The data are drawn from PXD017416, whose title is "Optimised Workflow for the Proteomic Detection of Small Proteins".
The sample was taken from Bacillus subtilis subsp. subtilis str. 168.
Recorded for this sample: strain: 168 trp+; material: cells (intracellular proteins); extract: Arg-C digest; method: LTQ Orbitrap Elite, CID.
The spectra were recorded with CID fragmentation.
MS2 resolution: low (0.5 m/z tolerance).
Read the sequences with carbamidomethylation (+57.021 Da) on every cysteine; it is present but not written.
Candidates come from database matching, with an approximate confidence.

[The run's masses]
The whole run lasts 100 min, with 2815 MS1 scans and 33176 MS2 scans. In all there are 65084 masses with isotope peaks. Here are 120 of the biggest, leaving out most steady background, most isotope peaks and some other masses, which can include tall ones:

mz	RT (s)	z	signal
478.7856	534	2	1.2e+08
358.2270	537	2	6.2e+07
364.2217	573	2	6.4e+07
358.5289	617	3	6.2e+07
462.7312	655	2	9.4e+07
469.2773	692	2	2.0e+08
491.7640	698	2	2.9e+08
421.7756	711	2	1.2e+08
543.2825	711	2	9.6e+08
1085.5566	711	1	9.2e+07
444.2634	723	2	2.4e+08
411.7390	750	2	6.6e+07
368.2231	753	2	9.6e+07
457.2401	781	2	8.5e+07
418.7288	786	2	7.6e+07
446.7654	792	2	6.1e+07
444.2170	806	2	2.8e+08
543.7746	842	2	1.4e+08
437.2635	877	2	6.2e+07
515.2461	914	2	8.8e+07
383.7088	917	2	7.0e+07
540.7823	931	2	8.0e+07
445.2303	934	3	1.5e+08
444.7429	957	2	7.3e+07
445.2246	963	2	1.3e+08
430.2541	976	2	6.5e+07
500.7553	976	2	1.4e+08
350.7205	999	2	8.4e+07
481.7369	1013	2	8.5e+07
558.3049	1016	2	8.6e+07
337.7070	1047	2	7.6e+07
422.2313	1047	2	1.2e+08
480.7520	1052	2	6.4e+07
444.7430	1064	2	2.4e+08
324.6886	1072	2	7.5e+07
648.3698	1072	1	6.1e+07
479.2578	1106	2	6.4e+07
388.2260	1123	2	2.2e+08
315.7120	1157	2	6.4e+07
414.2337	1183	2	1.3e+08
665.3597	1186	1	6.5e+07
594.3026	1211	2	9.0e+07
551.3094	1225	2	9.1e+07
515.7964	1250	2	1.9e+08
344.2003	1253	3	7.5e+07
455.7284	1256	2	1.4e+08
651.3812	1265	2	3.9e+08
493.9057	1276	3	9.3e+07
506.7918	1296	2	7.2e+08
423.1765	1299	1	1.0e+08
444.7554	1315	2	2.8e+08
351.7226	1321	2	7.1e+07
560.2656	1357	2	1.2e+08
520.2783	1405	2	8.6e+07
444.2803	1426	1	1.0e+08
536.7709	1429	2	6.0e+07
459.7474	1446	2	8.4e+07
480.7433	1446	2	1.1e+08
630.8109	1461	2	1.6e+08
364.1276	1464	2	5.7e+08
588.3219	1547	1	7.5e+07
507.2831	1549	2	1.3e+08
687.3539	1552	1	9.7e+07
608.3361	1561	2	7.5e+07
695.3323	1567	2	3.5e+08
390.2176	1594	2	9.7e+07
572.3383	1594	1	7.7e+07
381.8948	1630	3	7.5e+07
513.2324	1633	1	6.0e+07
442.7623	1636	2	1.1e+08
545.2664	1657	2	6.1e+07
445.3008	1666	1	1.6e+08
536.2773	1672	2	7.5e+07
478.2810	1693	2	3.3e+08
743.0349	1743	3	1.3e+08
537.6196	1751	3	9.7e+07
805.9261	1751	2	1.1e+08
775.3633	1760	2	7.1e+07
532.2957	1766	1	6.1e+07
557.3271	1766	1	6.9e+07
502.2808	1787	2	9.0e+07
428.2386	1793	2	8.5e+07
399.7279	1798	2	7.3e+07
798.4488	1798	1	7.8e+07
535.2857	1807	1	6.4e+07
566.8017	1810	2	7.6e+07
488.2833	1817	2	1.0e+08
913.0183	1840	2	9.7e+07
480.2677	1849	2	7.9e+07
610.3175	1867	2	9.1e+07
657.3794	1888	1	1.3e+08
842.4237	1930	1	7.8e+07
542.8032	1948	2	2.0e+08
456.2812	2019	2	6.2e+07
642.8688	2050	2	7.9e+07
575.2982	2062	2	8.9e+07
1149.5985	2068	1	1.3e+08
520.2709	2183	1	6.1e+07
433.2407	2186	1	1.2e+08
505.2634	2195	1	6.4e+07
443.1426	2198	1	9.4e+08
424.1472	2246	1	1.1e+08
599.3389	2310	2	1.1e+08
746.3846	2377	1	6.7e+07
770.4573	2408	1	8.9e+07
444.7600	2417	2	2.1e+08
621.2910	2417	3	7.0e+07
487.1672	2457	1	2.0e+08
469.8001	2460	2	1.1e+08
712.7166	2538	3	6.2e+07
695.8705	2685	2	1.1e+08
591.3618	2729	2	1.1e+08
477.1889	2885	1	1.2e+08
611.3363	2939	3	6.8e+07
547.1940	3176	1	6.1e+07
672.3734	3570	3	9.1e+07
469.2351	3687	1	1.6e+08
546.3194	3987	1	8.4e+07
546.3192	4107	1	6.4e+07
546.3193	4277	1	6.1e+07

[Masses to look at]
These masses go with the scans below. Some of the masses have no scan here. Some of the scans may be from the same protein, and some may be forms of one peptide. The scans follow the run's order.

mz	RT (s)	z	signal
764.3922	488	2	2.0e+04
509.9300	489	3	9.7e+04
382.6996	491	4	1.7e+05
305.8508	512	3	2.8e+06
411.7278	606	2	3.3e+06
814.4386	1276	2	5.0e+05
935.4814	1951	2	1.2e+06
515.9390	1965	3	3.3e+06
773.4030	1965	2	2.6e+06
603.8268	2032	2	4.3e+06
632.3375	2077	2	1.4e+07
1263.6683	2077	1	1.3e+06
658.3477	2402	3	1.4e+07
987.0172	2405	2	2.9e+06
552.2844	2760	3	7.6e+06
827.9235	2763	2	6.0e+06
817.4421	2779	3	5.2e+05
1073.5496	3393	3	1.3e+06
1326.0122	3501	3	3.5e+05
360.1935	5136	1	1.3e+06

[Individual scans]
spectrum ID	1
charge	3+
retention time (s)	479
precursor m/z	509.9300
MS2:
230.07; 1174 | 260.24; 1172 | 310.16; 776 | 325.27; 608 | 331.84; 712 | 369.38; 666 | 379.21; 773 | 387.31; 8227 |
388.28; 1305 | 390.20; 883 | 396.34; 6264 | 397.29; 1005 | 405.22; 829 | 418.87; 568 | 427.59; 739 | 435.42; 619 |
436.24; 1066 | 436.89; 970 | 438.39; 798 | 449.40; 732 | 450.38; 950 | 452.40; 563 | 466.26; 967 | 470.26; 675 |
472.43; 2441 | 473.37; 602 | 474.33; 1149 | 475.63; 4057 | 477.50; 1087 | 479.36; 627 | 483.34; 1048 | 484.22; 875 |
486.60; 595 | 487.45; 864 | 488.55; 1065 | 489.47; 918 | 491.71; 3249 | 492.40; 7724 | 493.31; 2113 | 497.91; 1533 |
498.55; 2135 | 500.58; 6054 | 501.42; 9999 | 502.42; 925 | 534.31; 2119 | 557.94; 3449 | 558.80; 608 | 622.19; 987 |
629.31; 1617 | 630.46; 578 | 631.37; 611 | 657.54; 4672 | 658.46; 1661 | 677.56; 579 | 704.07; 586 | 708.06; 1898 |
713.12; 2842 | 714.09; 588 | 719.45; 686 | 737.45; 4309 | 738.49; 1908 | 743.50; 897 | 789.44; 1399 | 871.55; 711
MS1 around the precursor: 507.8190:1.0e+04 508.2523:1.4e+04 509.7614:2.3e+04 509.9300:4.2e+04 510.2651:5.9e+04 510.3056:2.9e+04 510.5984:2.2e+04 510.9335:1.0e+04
Potential peptides:
1. LTAKHADEKETER - firm, 99%
Annotation:
y3 +TER	405.22
y4 +E	534.31
y5++ +K	331.84
y6++ +E	396.34
y9++ +HAD	557.94
y11++ +AK	657.54
y12++ +T	708.06
y12+++	472.43
b7	737.45
b9++ +EK	497.91
b12++ +ETE	677.56
b7-H2O	719.45
y10++ or b6	622.19
b7 M+1	738.49

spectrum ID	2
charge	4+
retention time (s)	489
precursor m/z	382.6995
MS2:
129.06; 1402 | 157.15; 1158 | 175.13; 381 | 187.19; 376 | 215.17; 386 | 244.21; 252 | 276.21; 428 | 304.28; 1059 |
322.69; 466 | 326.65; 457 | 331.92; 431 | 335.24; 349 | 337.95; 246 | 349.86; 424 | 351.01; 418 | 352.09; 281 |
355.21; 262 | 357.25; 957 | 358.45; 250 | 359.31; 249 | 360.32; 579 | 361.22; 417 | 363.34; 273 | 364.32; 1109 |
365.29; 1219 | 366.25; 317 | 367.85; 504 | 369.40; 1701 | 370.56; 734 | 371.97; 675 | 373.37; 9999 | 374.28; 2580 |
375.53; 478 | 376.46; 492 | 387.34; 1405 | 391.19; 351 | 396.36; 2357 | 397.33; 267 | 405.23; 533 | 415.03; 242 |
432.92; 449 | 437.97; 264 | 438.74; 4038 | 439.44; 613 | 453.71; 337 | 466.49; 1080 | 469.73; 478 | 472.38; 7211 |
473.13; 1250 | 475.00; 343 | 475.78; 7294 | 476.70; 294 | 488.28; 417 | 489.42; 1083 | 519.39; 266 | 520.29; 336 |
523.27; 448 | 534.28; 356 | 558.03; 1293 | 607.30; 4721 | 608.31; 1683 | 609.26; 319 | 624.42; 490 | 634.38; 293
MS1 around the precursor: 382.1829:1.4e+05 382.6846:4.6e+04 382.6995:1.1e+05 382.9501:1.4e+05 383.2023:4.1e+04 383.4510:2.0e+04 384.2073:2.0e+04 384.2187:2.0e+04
The same neutral mass as scan 1, at another charge and at about the same time. Shared peaks include scan 1's y3, y6++, y9++ and y12+++.
Potential peptides:
1. LTAKHADEKETER - firm, 99%
Annotation:
y1 +R	175.13
y2 +E	304.28
y3 +T	405.23
y6++ +EKE	396.36
y8++ +AD	489.42
y9++ +H	558.03
y11+++ +AK	438.74
y12+++ +T	472.38
b2 +LT	215.17
b7++	369.40
y1-H2O	157.15
a2	187.19
y6-H2O++ or y3-H2O	387.34

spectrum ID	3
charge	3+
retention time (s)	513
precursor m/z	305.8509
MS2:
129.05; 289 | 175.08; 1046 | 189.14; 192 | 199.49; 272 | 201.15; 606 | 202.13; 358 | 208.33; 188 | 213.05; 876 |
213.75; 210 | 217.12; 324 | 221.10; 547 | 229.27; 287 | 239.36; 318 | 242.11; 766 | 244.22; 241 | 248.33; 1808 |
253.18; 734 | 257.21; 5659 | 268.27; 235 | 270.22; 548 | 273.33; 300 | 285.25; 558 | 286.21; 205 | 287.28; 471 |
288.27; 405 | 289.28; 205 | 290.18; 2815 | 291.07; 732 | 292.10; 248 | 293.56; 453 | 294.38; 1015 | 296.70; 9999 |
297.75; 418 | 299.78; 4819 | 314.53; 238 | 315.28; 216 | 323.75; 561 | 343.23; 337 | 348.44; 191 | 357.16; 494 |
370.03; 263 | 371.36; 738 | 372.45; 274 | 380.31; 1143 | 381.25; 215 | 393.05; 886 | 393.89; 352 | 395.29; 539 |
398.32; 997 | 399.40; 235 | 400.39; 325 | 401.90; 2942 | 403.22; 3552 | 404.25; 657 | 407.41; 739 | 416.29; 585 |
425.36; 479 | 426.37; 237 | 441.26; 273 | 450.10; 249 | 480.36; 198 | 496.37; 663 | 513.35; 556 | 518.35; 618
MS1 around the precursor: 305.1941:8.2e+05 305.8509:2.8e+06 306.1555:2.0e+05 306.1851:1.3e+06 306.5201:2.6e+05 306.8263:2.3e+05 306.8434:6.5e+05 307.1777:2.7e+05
Potential peptides:
1. IRKDLDR - firm, 99%
Annotation:
y1 +R	175.08
y2 +D	290.18
y3 +L	403.22
y4 +D	518.35
y6++ +RK	401.90
b2 +IR	270.22
b3 +K	398.32
b4 +D	513.35
b4++	257.21
b3-H2O	380.31
b4-H2O++	248.33
precursor-H2O+++	299.78
b3 M+1	399.40
y3 M+1	404.25

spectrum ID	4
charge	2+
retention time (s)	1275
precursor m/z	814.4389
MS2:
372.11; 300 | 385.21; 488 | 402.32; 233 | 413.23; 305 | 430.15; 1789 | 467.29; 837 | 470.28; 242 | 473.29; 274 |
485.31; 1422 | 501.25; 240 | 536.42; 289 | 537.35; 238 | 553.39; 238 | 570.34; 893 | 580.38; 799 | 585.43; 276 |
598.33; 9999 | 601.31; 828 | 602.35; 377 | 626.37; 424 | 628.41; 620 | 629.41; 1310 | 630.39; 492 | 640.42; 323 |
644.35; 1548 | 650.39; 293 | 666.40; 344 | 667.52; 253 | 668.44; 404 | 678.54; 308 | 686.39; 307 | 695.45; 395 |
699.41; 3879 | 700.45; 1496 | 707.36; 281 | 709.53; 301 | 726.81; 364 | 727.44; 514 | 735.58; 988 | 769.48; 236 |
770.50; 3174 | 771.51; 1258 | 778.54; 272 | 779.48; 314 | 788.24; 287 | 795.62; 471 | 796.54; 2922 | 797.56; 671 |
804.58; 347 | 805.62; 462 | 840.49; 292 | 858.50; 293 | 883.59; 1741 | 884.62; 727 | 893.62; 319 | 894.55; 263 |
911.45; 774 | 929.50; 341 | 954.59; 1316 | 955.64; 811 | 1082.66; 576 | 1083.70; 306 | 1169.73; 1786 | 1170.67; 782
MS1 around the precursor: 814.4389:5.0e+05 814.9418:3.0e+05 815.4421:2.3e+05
Potential peptides:
1. SAGGSVSQALAPEAVKR - firm, 99%
Annotation:
y3 +VKR	402.32
y4 +A	473.29
y5 +E	602.35
y6 +P	699.41
y7 +A	770.50
y8 +L	883.59
y9 +A	954.59
y10 +Q	1082.66
y11 +S	1169.73
y15++	735.58
b10	858.50
b11 +A	929.50
b10-H2O	840.49
b11-H2O	911.45
y6 M+1	700.45
y7 M+1	771.51
y8 M+1	884.62
y9 M+1	955.64
y10 M+1	1083.70
y11 M+1	1170.67

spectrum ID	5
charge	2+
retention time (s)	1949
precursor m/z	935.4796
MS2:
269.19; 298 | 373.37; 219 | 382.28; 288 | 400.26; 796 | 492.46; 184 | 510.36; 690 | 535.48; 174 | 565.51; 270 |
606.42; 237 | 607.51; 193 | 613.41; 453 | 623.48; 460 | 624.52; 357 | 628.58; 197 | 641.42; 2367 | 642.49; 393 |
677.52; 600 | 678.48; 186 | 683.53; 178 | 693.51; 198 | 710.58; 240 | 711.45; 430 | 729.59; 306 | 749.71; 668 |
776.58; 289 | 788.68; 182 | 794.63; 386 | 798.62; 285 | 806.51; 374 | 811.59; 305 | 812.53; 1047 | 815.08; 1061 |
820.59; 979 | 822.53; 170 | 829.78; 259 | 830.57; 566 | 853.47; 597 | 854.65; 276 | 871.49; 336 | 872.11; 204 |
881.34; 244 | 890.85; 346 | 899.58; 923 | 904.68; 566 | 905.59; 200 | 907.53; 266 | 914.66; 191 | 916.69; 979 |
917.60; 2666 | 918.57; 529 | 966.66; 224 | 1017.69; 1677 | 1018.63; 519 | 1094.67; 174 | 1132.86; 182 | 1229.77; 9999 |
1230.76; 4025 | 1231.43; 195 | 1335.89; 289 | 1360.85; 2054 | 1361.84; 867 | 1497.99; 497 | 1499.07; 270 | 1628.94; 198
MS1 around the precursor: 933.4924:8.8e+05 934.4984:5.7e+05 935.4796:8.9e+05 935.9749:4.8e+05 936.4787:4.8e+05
Potential peptides:
1. KIMHMPDLQVAATCVR - firm, 99%
Annotation:
y4	535.48
y5 +A	606.42
y6 +A	677.52
y7 +V	776.58
y8 +Q	904.68
y9 +L	1017.69
y11 +PD	1229.77
y12 +M	1360.85
y13 +H	1497.99
y13++	749.71
y14++ +M	815.08
y15++ +I	871.49
b3 +KIM	373.37
b4 +H	510.36
b5 +M	641.42
b7 +PD	853.47
b8 +L	966.66
b9 +Q	1094.67
b12 +VAA	1335.89
b4-H2O	492.46
b5-H2O	623.48
a5	613.41
a6	710.58
b5 M+1	642.49
y6 M+1	678.48
b7 M+1	854.65
y8 M+1	905.59
y9 M+1	1018.63
y11 M+1	1230.76
y12 M+1	1361.84
y13 M+1	1499.07

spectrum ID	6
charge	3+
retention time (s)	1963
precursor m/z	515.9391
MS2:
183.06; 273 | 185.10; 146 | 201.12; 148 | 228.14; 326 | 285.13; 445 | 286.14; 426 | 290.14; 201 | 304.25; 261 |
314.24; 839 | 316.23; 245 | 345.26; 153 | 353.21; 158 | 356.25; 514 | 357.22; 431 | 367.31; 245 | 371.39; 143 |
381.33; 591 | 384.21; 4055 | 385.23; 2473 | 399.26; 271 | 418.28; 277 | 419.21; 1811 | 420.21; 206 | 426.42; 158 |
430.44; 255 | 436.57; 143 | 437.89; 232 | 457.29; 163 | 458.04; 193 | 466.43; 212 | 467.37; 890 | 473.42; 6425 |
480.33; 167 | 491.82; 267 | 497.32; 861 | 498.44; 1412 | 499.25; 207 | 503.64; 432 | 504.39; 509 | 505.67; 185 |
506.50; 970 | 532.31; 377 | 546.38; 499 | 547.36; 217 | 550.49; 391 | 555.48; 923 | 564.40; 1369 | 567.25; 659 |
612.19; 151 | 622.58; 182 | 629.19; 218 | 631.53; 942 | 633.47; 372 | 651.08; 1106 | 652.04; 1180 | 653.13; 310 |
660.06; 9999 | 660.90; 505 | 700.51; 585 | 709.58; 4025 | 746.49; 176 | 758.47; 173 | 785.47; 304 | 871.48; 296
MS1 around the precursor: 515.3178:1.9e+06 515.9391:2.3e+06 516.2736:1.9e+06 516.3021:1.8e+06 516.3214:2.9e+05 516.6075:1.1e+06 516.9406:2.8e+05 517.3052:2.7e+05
Potential peptides:
1. GAVGQQMLKTLEDR - firm, 99%
Annotation:
y2 +DR	290.14
y3 +E	419.21
y4 +L	532.31
y5 +T	633.47
y7++ +LK	437.89
y9++ +QM	567.25
y10++ +Q	631.53
y11++ +G	660.06
y12++ +V	709.58
y12+++	473.42
y13+++ +A	497.32
b3 +GAV	228.14
b4 +G	285.13
b8	785.47
b11++ +KTL	564.40
y11-H2O++	651.08
y12-H2O+++	467.37
b8-H2O++	384.21
b11-H2O++	555.48
y3 M+1	420.21

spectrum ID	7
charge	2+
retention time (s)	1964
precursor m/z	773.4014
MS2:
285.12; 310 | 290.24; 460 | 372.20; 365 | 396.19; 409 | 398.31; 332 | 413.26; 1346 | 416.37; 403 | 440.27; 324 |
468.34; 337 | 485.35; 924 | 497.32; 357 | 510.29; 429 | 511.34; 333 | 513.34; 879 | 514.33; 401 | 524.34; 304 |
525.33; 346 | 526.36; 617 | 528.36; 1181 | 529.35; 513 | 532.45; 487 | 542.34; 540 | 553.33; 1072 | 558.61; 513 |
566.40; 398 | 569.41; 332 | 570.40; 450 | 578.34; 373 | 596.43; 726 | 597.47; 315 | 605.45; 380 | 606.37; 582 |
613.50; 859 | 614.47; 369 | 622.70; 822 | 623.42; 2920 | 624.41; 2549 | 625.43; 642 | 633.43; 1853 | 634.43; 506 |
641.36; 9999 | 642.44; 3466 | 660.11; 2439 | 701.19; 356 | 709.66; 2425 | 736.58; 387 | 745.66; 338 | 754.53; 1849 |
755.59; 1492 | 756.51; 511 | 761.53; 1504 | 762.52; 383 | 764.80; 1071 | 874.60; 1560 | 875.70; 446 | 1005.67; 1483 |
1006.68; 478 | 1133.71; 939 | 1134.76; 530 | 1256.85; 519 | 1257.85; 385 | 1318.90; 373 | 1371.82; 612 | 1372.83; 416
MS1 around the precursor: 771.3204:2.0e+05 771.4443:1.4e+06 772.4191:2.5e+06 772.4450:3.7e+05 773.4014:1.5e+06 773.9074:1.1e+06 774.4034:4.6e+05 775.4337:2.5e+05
Same neutral mass as scan 6, at another charge and at about the same time. Shared peaks include that scan's b4, y2, y4, y5, y11++ and y12++.
Potential peptides:
1. GAVGQQMLKTLEDR - firm, 99%
Annotation:
y2 +DR	290.24
y4 +LE	532.45
y5 +T	633.43
y6 +K	761.53
y7 +L	874.60
y8 +M	1005.67
y9 +Q	1133.71
y11 +GQ	1318.90
y11++	660.11
y12++ +V	709.66
b4	285.12
b5 +Q	413.26
b12	1256.85
b13 +D	1371.82
b5-NH3	396.19
b6-NH3	524.34
a6	513.34
precursor-H2O++	764.80
y5 M+1	634.43
y6 M+1	762.52
y7 M+1	875.70
y8 M+1	1006.68
y9 M+1	1134.76
b12 M+1	1257.85
b13 M+1	1372.83

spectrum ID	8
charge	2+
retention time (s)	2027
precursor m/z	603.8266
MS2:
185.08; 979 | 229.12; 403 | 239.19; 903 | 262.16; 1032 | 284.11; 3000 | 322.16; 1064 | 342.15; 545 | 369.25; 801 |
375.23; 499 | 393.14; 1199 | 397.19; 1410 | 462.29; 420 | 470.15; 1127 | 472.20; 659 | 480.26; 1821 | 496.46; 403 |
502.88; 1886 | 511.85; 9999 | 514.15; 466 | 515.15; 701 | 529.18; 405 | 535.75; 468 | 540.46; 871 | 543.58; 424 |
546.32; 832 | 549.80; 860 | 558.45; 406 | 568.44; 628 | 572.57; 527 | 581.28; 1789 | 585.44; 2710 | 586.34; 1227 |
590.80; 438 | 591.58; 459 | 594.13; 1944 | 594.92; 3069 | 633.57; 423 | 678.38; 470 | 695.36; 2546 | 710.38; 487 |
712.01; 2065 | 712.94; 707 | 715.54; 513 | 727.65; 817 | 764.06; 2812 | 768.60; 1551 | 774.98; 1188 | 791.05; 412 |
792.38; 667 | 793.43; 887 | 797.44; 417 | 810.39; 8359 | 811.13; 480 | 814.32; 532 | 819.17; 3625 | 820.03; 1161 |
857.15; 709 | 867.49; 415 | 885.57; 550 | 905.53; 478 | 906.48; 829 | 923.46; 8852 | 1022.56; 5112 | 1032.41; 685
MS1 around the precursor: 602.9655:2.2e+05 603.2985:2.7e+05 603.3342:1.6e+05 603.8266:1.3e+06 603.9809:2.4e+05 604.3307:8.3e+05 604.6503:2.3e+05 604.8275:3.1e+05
Potential peptides:
1. AIVIDNTSAFR - firm, 99%
Annotation:
y2 +FR	322.16
y3 +A	393.14
y4 +S	480.26
y5 +T	581.28
y6 +N	695.36
y7 +D	810.39
y8 +I	923.46
y9 +V	1022.56
y9++	511.85
y10++ +I	568.44
b2 +AI	185.08
b3 +V	284.11
b4 +I	397.19
b8	814.32
b9 +A	885.57
b10 +F	1032.41
y3-H2O	375.23
y6-NH3	678.38
y7-H2O	792.38
y8-H2O	905.53
y8-NH3	906.48
y9-H2O++	502.88
b7-NH3	710.38
b8-NH3	797.44
b9-H2O	867.49
a4	369.25
precursor-H2O++	594.92

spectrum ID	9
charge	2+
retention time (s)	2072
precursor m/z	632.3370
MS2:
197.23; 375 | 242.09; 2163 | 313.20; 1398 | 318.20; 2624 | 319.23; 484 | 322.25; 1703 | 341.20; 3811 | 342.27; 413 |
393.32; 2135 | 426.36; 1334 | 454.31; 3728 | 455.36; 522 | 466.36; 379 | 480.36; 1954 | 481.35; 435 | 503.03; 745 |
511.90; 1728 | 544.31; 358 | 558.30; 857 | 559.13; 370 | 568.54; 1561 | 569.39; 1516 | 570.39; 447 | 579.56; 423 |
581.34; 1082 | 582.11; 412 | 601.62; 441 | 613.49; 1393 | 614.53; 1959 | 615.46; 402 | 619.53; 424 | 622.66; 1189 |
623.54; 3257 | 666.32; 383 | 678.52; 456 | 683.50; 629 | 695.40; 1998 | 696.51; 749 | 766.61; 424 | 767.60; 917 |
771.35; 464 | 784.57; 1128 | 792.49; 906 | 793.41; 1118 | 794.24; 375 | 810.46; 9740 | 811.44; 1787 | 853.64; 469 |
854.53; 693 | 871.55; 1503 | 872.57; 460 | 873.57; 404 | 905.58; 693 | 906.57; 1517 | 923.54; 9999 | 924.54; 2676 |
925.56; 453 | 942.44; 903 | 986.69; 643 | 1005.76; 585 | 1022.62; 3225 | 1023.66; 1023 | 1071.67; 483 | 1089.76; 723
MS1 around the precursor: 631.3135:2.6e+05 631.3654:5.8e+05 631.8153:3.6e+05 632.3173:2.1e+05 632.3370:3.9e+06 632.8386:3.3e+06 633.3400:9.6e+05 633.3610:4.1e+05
Relative to scan 8, the neutral mass is about 57.02 Da heavier. Shared peaks include that scan's y4, y5, y6, y7, y8, y9, y9++ and y10++. Shifted by that mass: that scan's b2 to 242.09 (b3 here), b3 to 341.20 (b4 here), b4 to 454.31 (b5 here), b8 to 871.55 (b9 here), b9 to 942.44 (b10 here).
Potential peptides:
1. GAIVIDNTSAFR - firm, 99%
Annotation:
y2 +FR	322.25
y3 +A	393.32
y4 +S	480.36
y5 +T	581.34
y6 +N	695.40
y7 +D	810.46
y8 +I	923.54
y9 +V	1022.62
y9++	511.90
y10++ +I	568.54
b3 +GAI	242.09
b4 +V	341.20
b5 +I	454.31
b7 +DN	683.50
b8 +T	784.57
b9 +S	871.55
b10 +A	942.44
b11 +F	1089.76
y7-H2O	792.49
y7-NH3	793.41
y8-H2O	905.58
y8-NH3	906.57
b8-H2O	766.61
b9-H2O	853.64
b9-NH3	854.53
b11-H2O	1071.67
a5	426.36
precursor-H2O++	623.54
b5 M+1	455.36
y4 M+1	481.35
y6 M+1	696.51
y7-NH3 M+1	794.24
y7 M+1	811.44
b9 M+1	872.57
y9 M+1	1023.66

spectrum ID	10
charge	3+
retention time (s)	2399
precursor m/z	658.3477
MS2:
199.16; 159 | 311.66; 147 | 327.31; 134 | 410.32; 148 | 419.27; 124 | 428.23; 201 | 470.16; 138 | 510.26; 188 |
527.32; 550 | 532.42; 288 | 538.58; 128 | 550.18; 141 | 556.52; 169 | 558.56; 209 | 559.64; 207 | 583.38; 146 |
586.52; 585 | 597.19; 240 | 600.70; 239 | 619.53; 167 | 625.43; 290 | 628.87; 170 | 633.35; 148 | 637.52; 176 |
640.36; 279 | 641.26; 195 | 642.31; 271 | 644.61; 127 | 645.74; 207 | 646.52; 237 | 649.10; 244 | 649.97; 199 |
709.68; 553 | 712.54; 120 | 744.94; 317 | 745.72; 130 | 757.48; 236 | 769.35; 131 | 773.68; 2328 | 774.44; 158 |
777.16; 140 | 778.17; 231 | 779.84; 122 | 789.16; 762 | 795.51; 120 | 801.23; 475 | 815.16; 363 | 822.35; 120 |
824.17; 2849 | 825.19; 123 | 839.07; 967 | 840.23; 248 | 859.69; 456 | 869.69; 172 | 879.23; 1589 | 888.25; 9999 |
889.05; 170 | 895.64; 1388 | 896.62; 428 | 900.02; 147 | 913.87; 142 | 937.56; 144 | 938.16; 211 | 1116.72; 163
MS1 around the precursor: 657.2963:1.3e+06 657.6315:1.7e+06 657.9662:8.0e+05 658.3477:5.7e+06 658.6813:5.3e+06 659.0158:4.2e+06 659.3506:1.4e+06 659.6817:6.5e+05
Compared with scan 6, the neutral mass is about 427.23 Da heavier. The peaks in common include that scan's y4 and y12++. Shifted by that mass, divided by the ion's charge: scan 6's b11++ to 778.17 (b16++ here).
Potential peptides:
1. VVGATGAVGQQMLKTLEDR - firm, 99%
Annotation:
y4	532.42
y12++	709.68
y13++ +A	744.94
y14++ +G	773.68
y15++ +T	824.17
y16++ +A	859.69
y17++ +G	888.25
b5	428.23
b16++	778.17
y17-H2O++	879.23

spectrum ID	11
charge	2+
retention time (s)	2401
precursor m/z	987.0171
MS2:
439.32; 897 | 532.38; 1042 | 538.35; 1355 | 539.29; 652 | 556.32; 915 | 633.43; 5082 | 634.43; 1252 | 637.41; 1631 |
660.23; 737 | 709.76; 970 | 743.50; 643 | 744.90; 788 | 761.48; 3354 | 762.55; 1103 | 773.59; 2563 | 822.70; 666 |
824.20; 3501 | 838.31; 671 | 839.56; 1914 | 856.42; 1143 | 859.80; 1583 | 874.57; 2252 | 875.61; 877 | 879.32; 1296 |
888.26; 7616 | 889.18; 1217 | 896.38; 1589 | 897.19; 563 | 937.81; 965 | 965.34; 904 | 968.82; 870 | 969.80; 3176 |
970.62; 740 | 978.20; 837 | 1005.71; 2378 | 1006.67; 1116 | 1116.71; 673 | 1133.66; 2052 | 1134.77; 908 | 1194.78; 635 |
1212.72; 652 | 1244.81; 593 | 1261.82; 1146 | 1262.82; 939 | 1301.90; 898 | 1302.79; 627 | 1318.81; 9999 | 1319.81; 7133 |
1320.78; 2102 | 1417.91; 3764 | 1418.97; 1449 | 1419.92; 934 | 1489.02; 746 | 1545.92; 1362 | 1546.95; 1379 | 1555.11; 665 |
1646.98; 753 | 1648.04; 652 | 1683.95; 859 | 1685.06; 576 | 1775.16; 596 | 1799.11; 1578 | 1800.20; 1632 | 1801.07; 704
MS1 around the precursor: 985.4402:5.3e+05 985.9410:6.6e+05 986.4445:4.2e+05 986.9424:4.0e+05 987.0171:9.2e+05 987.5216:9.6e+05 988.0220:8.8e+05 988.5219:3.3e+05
Same neutral mass as scan 10, at another charge and at about the same time. Shared peaks include scan 10's y4, y12++, y13++, y14++, y15++, y16++ and y17++.
Potential peptides:
1. VVGATGAVGQQMLKTLEDR - firm, 99%
Annotation:
y4	532.38
y5 +T	633.43
y6 +K	761.48
y7 +L	874.57
y8 +M	1005.71
y9 +Q	1133.66
y10 +Q	1261.82
y11 +G	1318.81
y11++	660.23
y12 +V	1417.91
y12++	709.76
y13 +A	1489.02
y13++	744.90
y14 +G	1545.92
y14++	773.59
y15 +T	1646.98
y15++	824.20
y16++ +A	859.80
y17 +G	1775.16
y17++	888.26
y18++ +V	937.81
b7	556.32
b13	1212.72
b16 +KTL	1555.11
b17 +E	1683.95
b18 +D	1799.11
y6-H2O	743.50
y9-NH3	1116.71
y10-NH3	1244.81
b7-H2O	538.35
b8-H2O	637.41
b10-H2O	822.70
b13-H2O	1194.78
precursor-H2O++	978.20
b7-H2O M+1	539.29
y5 M+1	634.43
y6 M+1	762.55
y7 M+1	875.61
y8 M+1	1006.67
y9 M+1	1134.77
y10 M+1	1262.82
y11 M+1	1319.81
y12 M+1	1418.97
y14 M+1	1546.95
y15 M+1	1648.04
b17 M+1	1685.06
b18 M+1	1800.20

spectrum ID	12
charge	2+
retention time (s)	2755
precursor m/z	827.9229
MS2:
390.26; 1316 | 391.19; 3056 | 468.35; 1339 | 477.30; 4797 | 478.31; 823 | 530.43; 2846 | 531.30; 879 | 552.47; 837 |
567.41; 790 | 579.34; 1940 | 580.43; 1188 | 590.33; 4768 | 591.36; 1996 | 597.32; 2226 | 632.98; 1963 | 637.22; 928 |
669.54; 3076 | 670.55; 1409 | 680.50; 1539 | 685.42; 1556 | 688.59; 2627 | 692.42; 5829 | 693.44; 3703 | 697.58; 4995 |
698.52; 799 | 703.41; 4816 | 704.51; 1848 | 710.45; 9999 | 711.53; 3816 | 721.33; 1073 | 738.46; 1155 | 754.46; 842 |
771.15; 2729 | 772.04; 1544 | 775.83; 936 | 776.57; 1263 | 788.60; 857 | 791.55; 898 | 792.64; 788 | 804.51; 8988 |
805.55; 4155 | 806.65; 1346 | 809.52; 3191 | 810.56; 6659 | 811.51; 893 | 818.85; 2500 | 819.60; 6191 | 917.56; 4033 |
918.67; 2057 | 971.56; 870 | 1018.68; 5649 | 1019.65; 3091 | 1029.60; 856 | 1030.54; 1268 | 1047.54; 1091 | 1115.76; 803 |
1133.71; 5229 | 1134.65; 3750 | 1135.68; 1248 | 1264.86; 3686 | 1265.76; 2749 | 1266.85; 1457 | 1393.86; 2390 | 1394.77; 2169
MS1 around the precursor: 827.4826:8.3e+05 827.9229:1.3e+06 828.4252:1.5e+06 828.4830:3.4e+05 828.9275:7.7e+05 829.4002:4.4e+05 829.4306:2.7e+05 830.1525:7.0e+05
Potential peptides:
1. NFEMDTLTLLSSKR - firm, 99%
Annotation:
y3 +SKR	390.26
y4 +S	477.30
y5 +L	590.33
y6 +L	703.41
y7 +T	804.51
y8 +L	917.56
y9 +T	1018.68
y10 +D	1133.71
y10++	567.41
y11 +M	1264.86
y11++	632.98
y12 +E	1393.86
y12++	697.58
y13++ +F	771.15
b3 +NFE	391.19
b5 +MD	637.22
y6-H2O	685.42
b6-NH3	721.33
b9-H2O	1047.54
precursor-H2O++	818.85
y4 M+1	478.31
y5 M+1	591.36
y6 M+1	704.51
y7 M+1	805.55
y8 M+1	918.67
y9 M+1	1019.65
y10 M+1	1134.65
y11 M+1	1265.76
y12 M+1	1394.77

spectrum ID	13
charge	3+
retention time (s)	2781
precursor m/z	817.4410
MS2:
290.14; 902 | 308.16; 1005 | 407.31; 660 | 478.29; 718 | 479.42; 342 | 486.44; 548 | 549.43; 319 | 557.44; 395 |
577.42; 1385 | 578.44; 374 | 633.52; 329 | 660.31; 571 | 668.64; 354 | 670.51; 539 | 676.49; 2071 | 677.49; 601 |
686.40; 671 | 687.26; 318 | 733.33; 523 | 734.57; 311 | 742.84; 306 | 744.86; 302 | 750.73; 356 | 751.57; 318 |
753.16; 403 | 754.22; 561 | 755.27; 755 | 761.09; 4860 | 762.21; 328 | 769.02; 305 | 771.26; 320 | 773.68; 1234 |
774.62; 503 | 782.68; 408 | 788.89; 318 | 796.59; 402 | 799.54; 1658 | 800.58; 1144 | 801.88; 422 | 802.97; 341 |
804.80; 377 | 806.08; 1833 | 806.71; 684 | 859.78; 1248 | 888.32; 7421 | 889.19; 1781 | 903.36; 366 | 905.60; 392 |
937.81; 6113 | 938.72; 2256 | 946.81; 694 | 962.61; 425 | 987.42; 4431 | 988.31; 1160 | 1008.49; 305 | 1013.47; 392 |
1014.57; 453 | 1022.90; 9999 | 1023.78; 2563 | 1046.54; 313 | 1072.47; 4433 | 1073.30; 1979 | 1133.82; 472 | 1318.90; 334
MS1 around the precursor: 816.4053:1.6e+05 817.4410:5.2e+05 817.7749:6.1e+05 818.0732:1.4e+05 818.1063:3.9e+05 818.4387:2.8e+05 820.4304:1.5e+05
Compared with scan 10, this peptide measures about 477.28 Da heavier. The peaks in common include that scan's y13++, y14++, y16++ and y17++. Moved by the same mass: that scan's b5 to 905.60 (b10 here).
Potential peptides:
1. GLHVAVVGATGAVGQQMLKTLEDR - firm, 99%
Annotation:
y2 +DR	290.14
y13++	744.86
y14++ +G	773.68
y16++ +AT	859.78
y17++ +G	888.32
y18++ +V	937.81
y19++ +V	987.42
y20++ +A	1022.90
y21++ +V	1072.47
y22+++ +H	761.09
b3 +GLH	308.16
b4 +V	407.31
b5 +A	478.29
b6 +V	577.42
b7 +V	676.49
b10 +GAT	905.60
b11 +G	962.61
b17++	788.89
b6 M+1	578.44
b7 M+1	677.49

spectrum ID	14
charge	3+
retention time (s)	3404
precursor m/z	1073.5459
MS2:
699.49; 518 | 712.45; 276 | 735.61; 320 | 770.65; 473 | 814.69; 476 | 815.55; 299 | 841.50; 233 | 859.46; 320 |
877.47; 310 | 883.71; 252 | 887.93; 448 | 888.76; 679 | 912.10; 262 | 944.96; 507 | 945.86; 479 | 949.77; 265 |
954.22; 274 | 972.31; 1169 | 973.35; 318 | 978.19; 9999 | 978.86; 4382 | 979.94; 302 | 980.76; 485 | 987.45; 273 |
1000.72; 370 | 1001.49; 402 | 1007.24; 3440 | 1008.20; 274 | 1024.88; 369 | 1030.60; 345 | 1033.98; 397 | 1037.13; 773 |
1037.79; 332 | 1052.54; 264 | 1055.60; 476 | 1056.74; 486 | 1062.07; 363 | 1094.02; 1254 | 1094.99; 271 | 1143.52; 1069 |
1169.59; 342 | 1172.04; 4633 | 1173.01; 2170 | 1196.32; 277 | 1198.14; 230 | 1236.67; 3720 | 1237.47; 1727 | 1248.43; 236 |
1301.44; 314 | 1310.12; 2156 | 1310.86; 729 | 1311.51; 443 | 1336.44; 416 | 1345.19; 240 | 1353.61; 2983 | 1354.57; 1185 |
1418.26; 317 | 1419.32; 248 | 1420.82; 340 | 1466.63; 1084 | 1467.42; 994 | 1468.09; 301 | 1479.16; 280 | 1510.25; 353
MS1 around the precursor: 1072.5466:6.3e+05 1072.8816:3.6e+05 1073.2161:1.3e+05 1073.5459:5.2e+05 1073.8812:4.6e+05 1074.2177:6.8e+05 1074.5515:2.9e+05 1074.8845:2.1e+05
Potential peptides:
1. EASPESFEGVNIALFSAGGSVSQALAPEAVKR - firm, 99%
Annotation:
y6	699.49
y11	1169.59
y18++	887.93
y22++	1094.02
y23++ +V	1143.52
y24++ +G	1172.04
y26++ +FE	1310.12
y27++ +S	1353.61
y29++ +PE	1466.63
y29+++	978.19
y30+++ +S	1007.24
b8	877.47

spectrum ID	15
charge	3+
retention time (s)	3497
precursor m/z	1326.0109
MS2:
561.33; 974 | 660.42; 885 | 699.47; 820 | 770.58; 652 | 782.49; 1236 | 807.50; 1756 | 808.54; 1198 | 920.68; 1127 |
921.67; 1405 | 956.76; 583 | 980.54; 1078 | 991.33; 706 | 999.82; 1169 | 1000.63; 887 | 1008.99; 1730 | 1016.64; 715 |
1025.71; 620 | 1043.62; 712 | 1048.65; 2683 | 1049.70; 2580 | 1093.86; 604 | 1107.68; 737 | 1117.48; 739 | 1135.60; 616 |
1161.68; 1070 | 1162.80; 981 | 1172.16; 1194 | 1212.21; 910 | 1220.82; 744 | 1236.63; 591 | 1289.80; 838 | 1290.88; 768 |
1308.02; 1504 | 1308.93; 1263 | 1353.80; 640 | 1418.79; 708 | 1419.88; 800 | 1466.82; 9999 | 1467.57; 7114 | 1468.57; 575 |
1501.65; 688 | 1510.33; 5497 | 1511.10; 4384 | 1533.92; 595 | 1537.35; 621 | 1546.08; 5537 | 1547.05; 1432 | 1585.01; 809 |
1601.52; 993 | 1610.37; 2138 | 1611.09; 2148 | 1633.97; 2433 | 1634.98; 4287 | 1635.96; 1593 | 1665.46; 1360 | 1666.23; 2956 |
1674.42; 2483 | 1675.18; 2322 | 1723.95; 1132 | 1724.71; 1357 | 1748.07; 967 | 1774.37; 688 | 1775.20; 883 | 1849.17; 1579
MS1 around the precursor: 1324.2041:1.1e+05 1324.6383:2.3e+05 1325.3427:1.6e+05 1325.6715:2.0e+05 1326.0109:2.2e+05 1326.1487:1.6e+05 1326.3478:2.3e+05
Potential peptides:
1. GQELTVQEASPESFEGVN(deam)IALFSAGGSVSQALAPEAVKR selected as M+1 - fair, 70%
2. GQELTVQEASPESFEGVNIALFSAGGSVSQ(deam)ALAPEAVKR selected as M+1 - speculative, 20%
Annotation, taking the likeliest candidate:
y6	699.47
y7 +A	770.58
y24++	1172.16
y25++ +E	1236.63
y27++ +SF	1353.80
y29++ +PE	1466.82
y30++ +S	1510.33
y31++ +A	1546.08
y32++ +E	1610.37
y33++ +Q	1674.42
y34++ +V	1723.95
y35++ +T	1774.37
b10	1043.62
b19++	1008.99
y32-H2O++	1601.52
y33-H2O++	1665.46

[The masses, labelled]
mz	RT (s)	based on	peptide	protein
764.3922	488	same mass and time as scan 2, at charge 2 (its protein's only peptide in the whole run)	LTAKHADEKETER	cinA (rests on one peptide)
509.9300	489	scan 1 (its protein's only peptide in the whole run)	LTAKHADEKETER	cinA (rests on one peptide)
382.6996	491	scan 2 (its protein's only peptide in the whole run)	LTAKHADEKETER	cinA (rests on one peptide)
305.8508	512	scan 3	IRKDLDR	asd
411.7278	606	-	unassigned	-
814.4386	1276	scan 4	SAGGSVSQALAPEAVKR	asd
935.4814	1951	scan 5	KIMHMPDLQVAATCVR	asd
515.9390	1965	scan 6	GAVGQQMLKTLEDR	asd
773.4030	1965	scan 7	GAVGQQMLKTLEDR	asd
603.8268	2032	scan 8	AIVIDNTSAFR	asd
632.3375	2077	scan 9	GAIVIDNTSAFR	asd
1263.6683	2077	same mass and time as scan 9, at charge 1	GAIVIDNTSAFR	asd
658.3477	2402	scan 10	VVGATGAVGQQMLKTLEDR	asd
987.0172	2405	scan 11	VVGATGAVGQQMLKTLEDR	asd
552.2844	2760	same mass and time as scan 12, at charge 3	NFEMDTLTLLSSKR	asd
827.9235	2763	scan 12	NFEMDTLTLLSSKR	asd
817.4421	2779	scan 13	GLHVAVVGATGAVGQQMLKTLEDR	asd
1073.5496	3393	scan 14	EASPESFEGVNIALFSAGGSVSQALAPEAVKR	asd
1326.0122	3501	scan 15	GQELTVQEASPESFEGVN(deam)IALFSAGGSVSQALAPEAVKR selected as M+1 (uncertain)	asd
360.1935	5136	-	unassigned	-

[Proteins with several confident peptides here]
- Scans 3, 4, 5, 6, 7, 8, 9, 10, 11, 12, 13, 14 and 15: 11 peptides of Aspartate-semialdehyde dehydrogenase (asd, Q04797). These scans cover residues 4-41, 51-101, 228-243 and 306-312 of its 346 residues.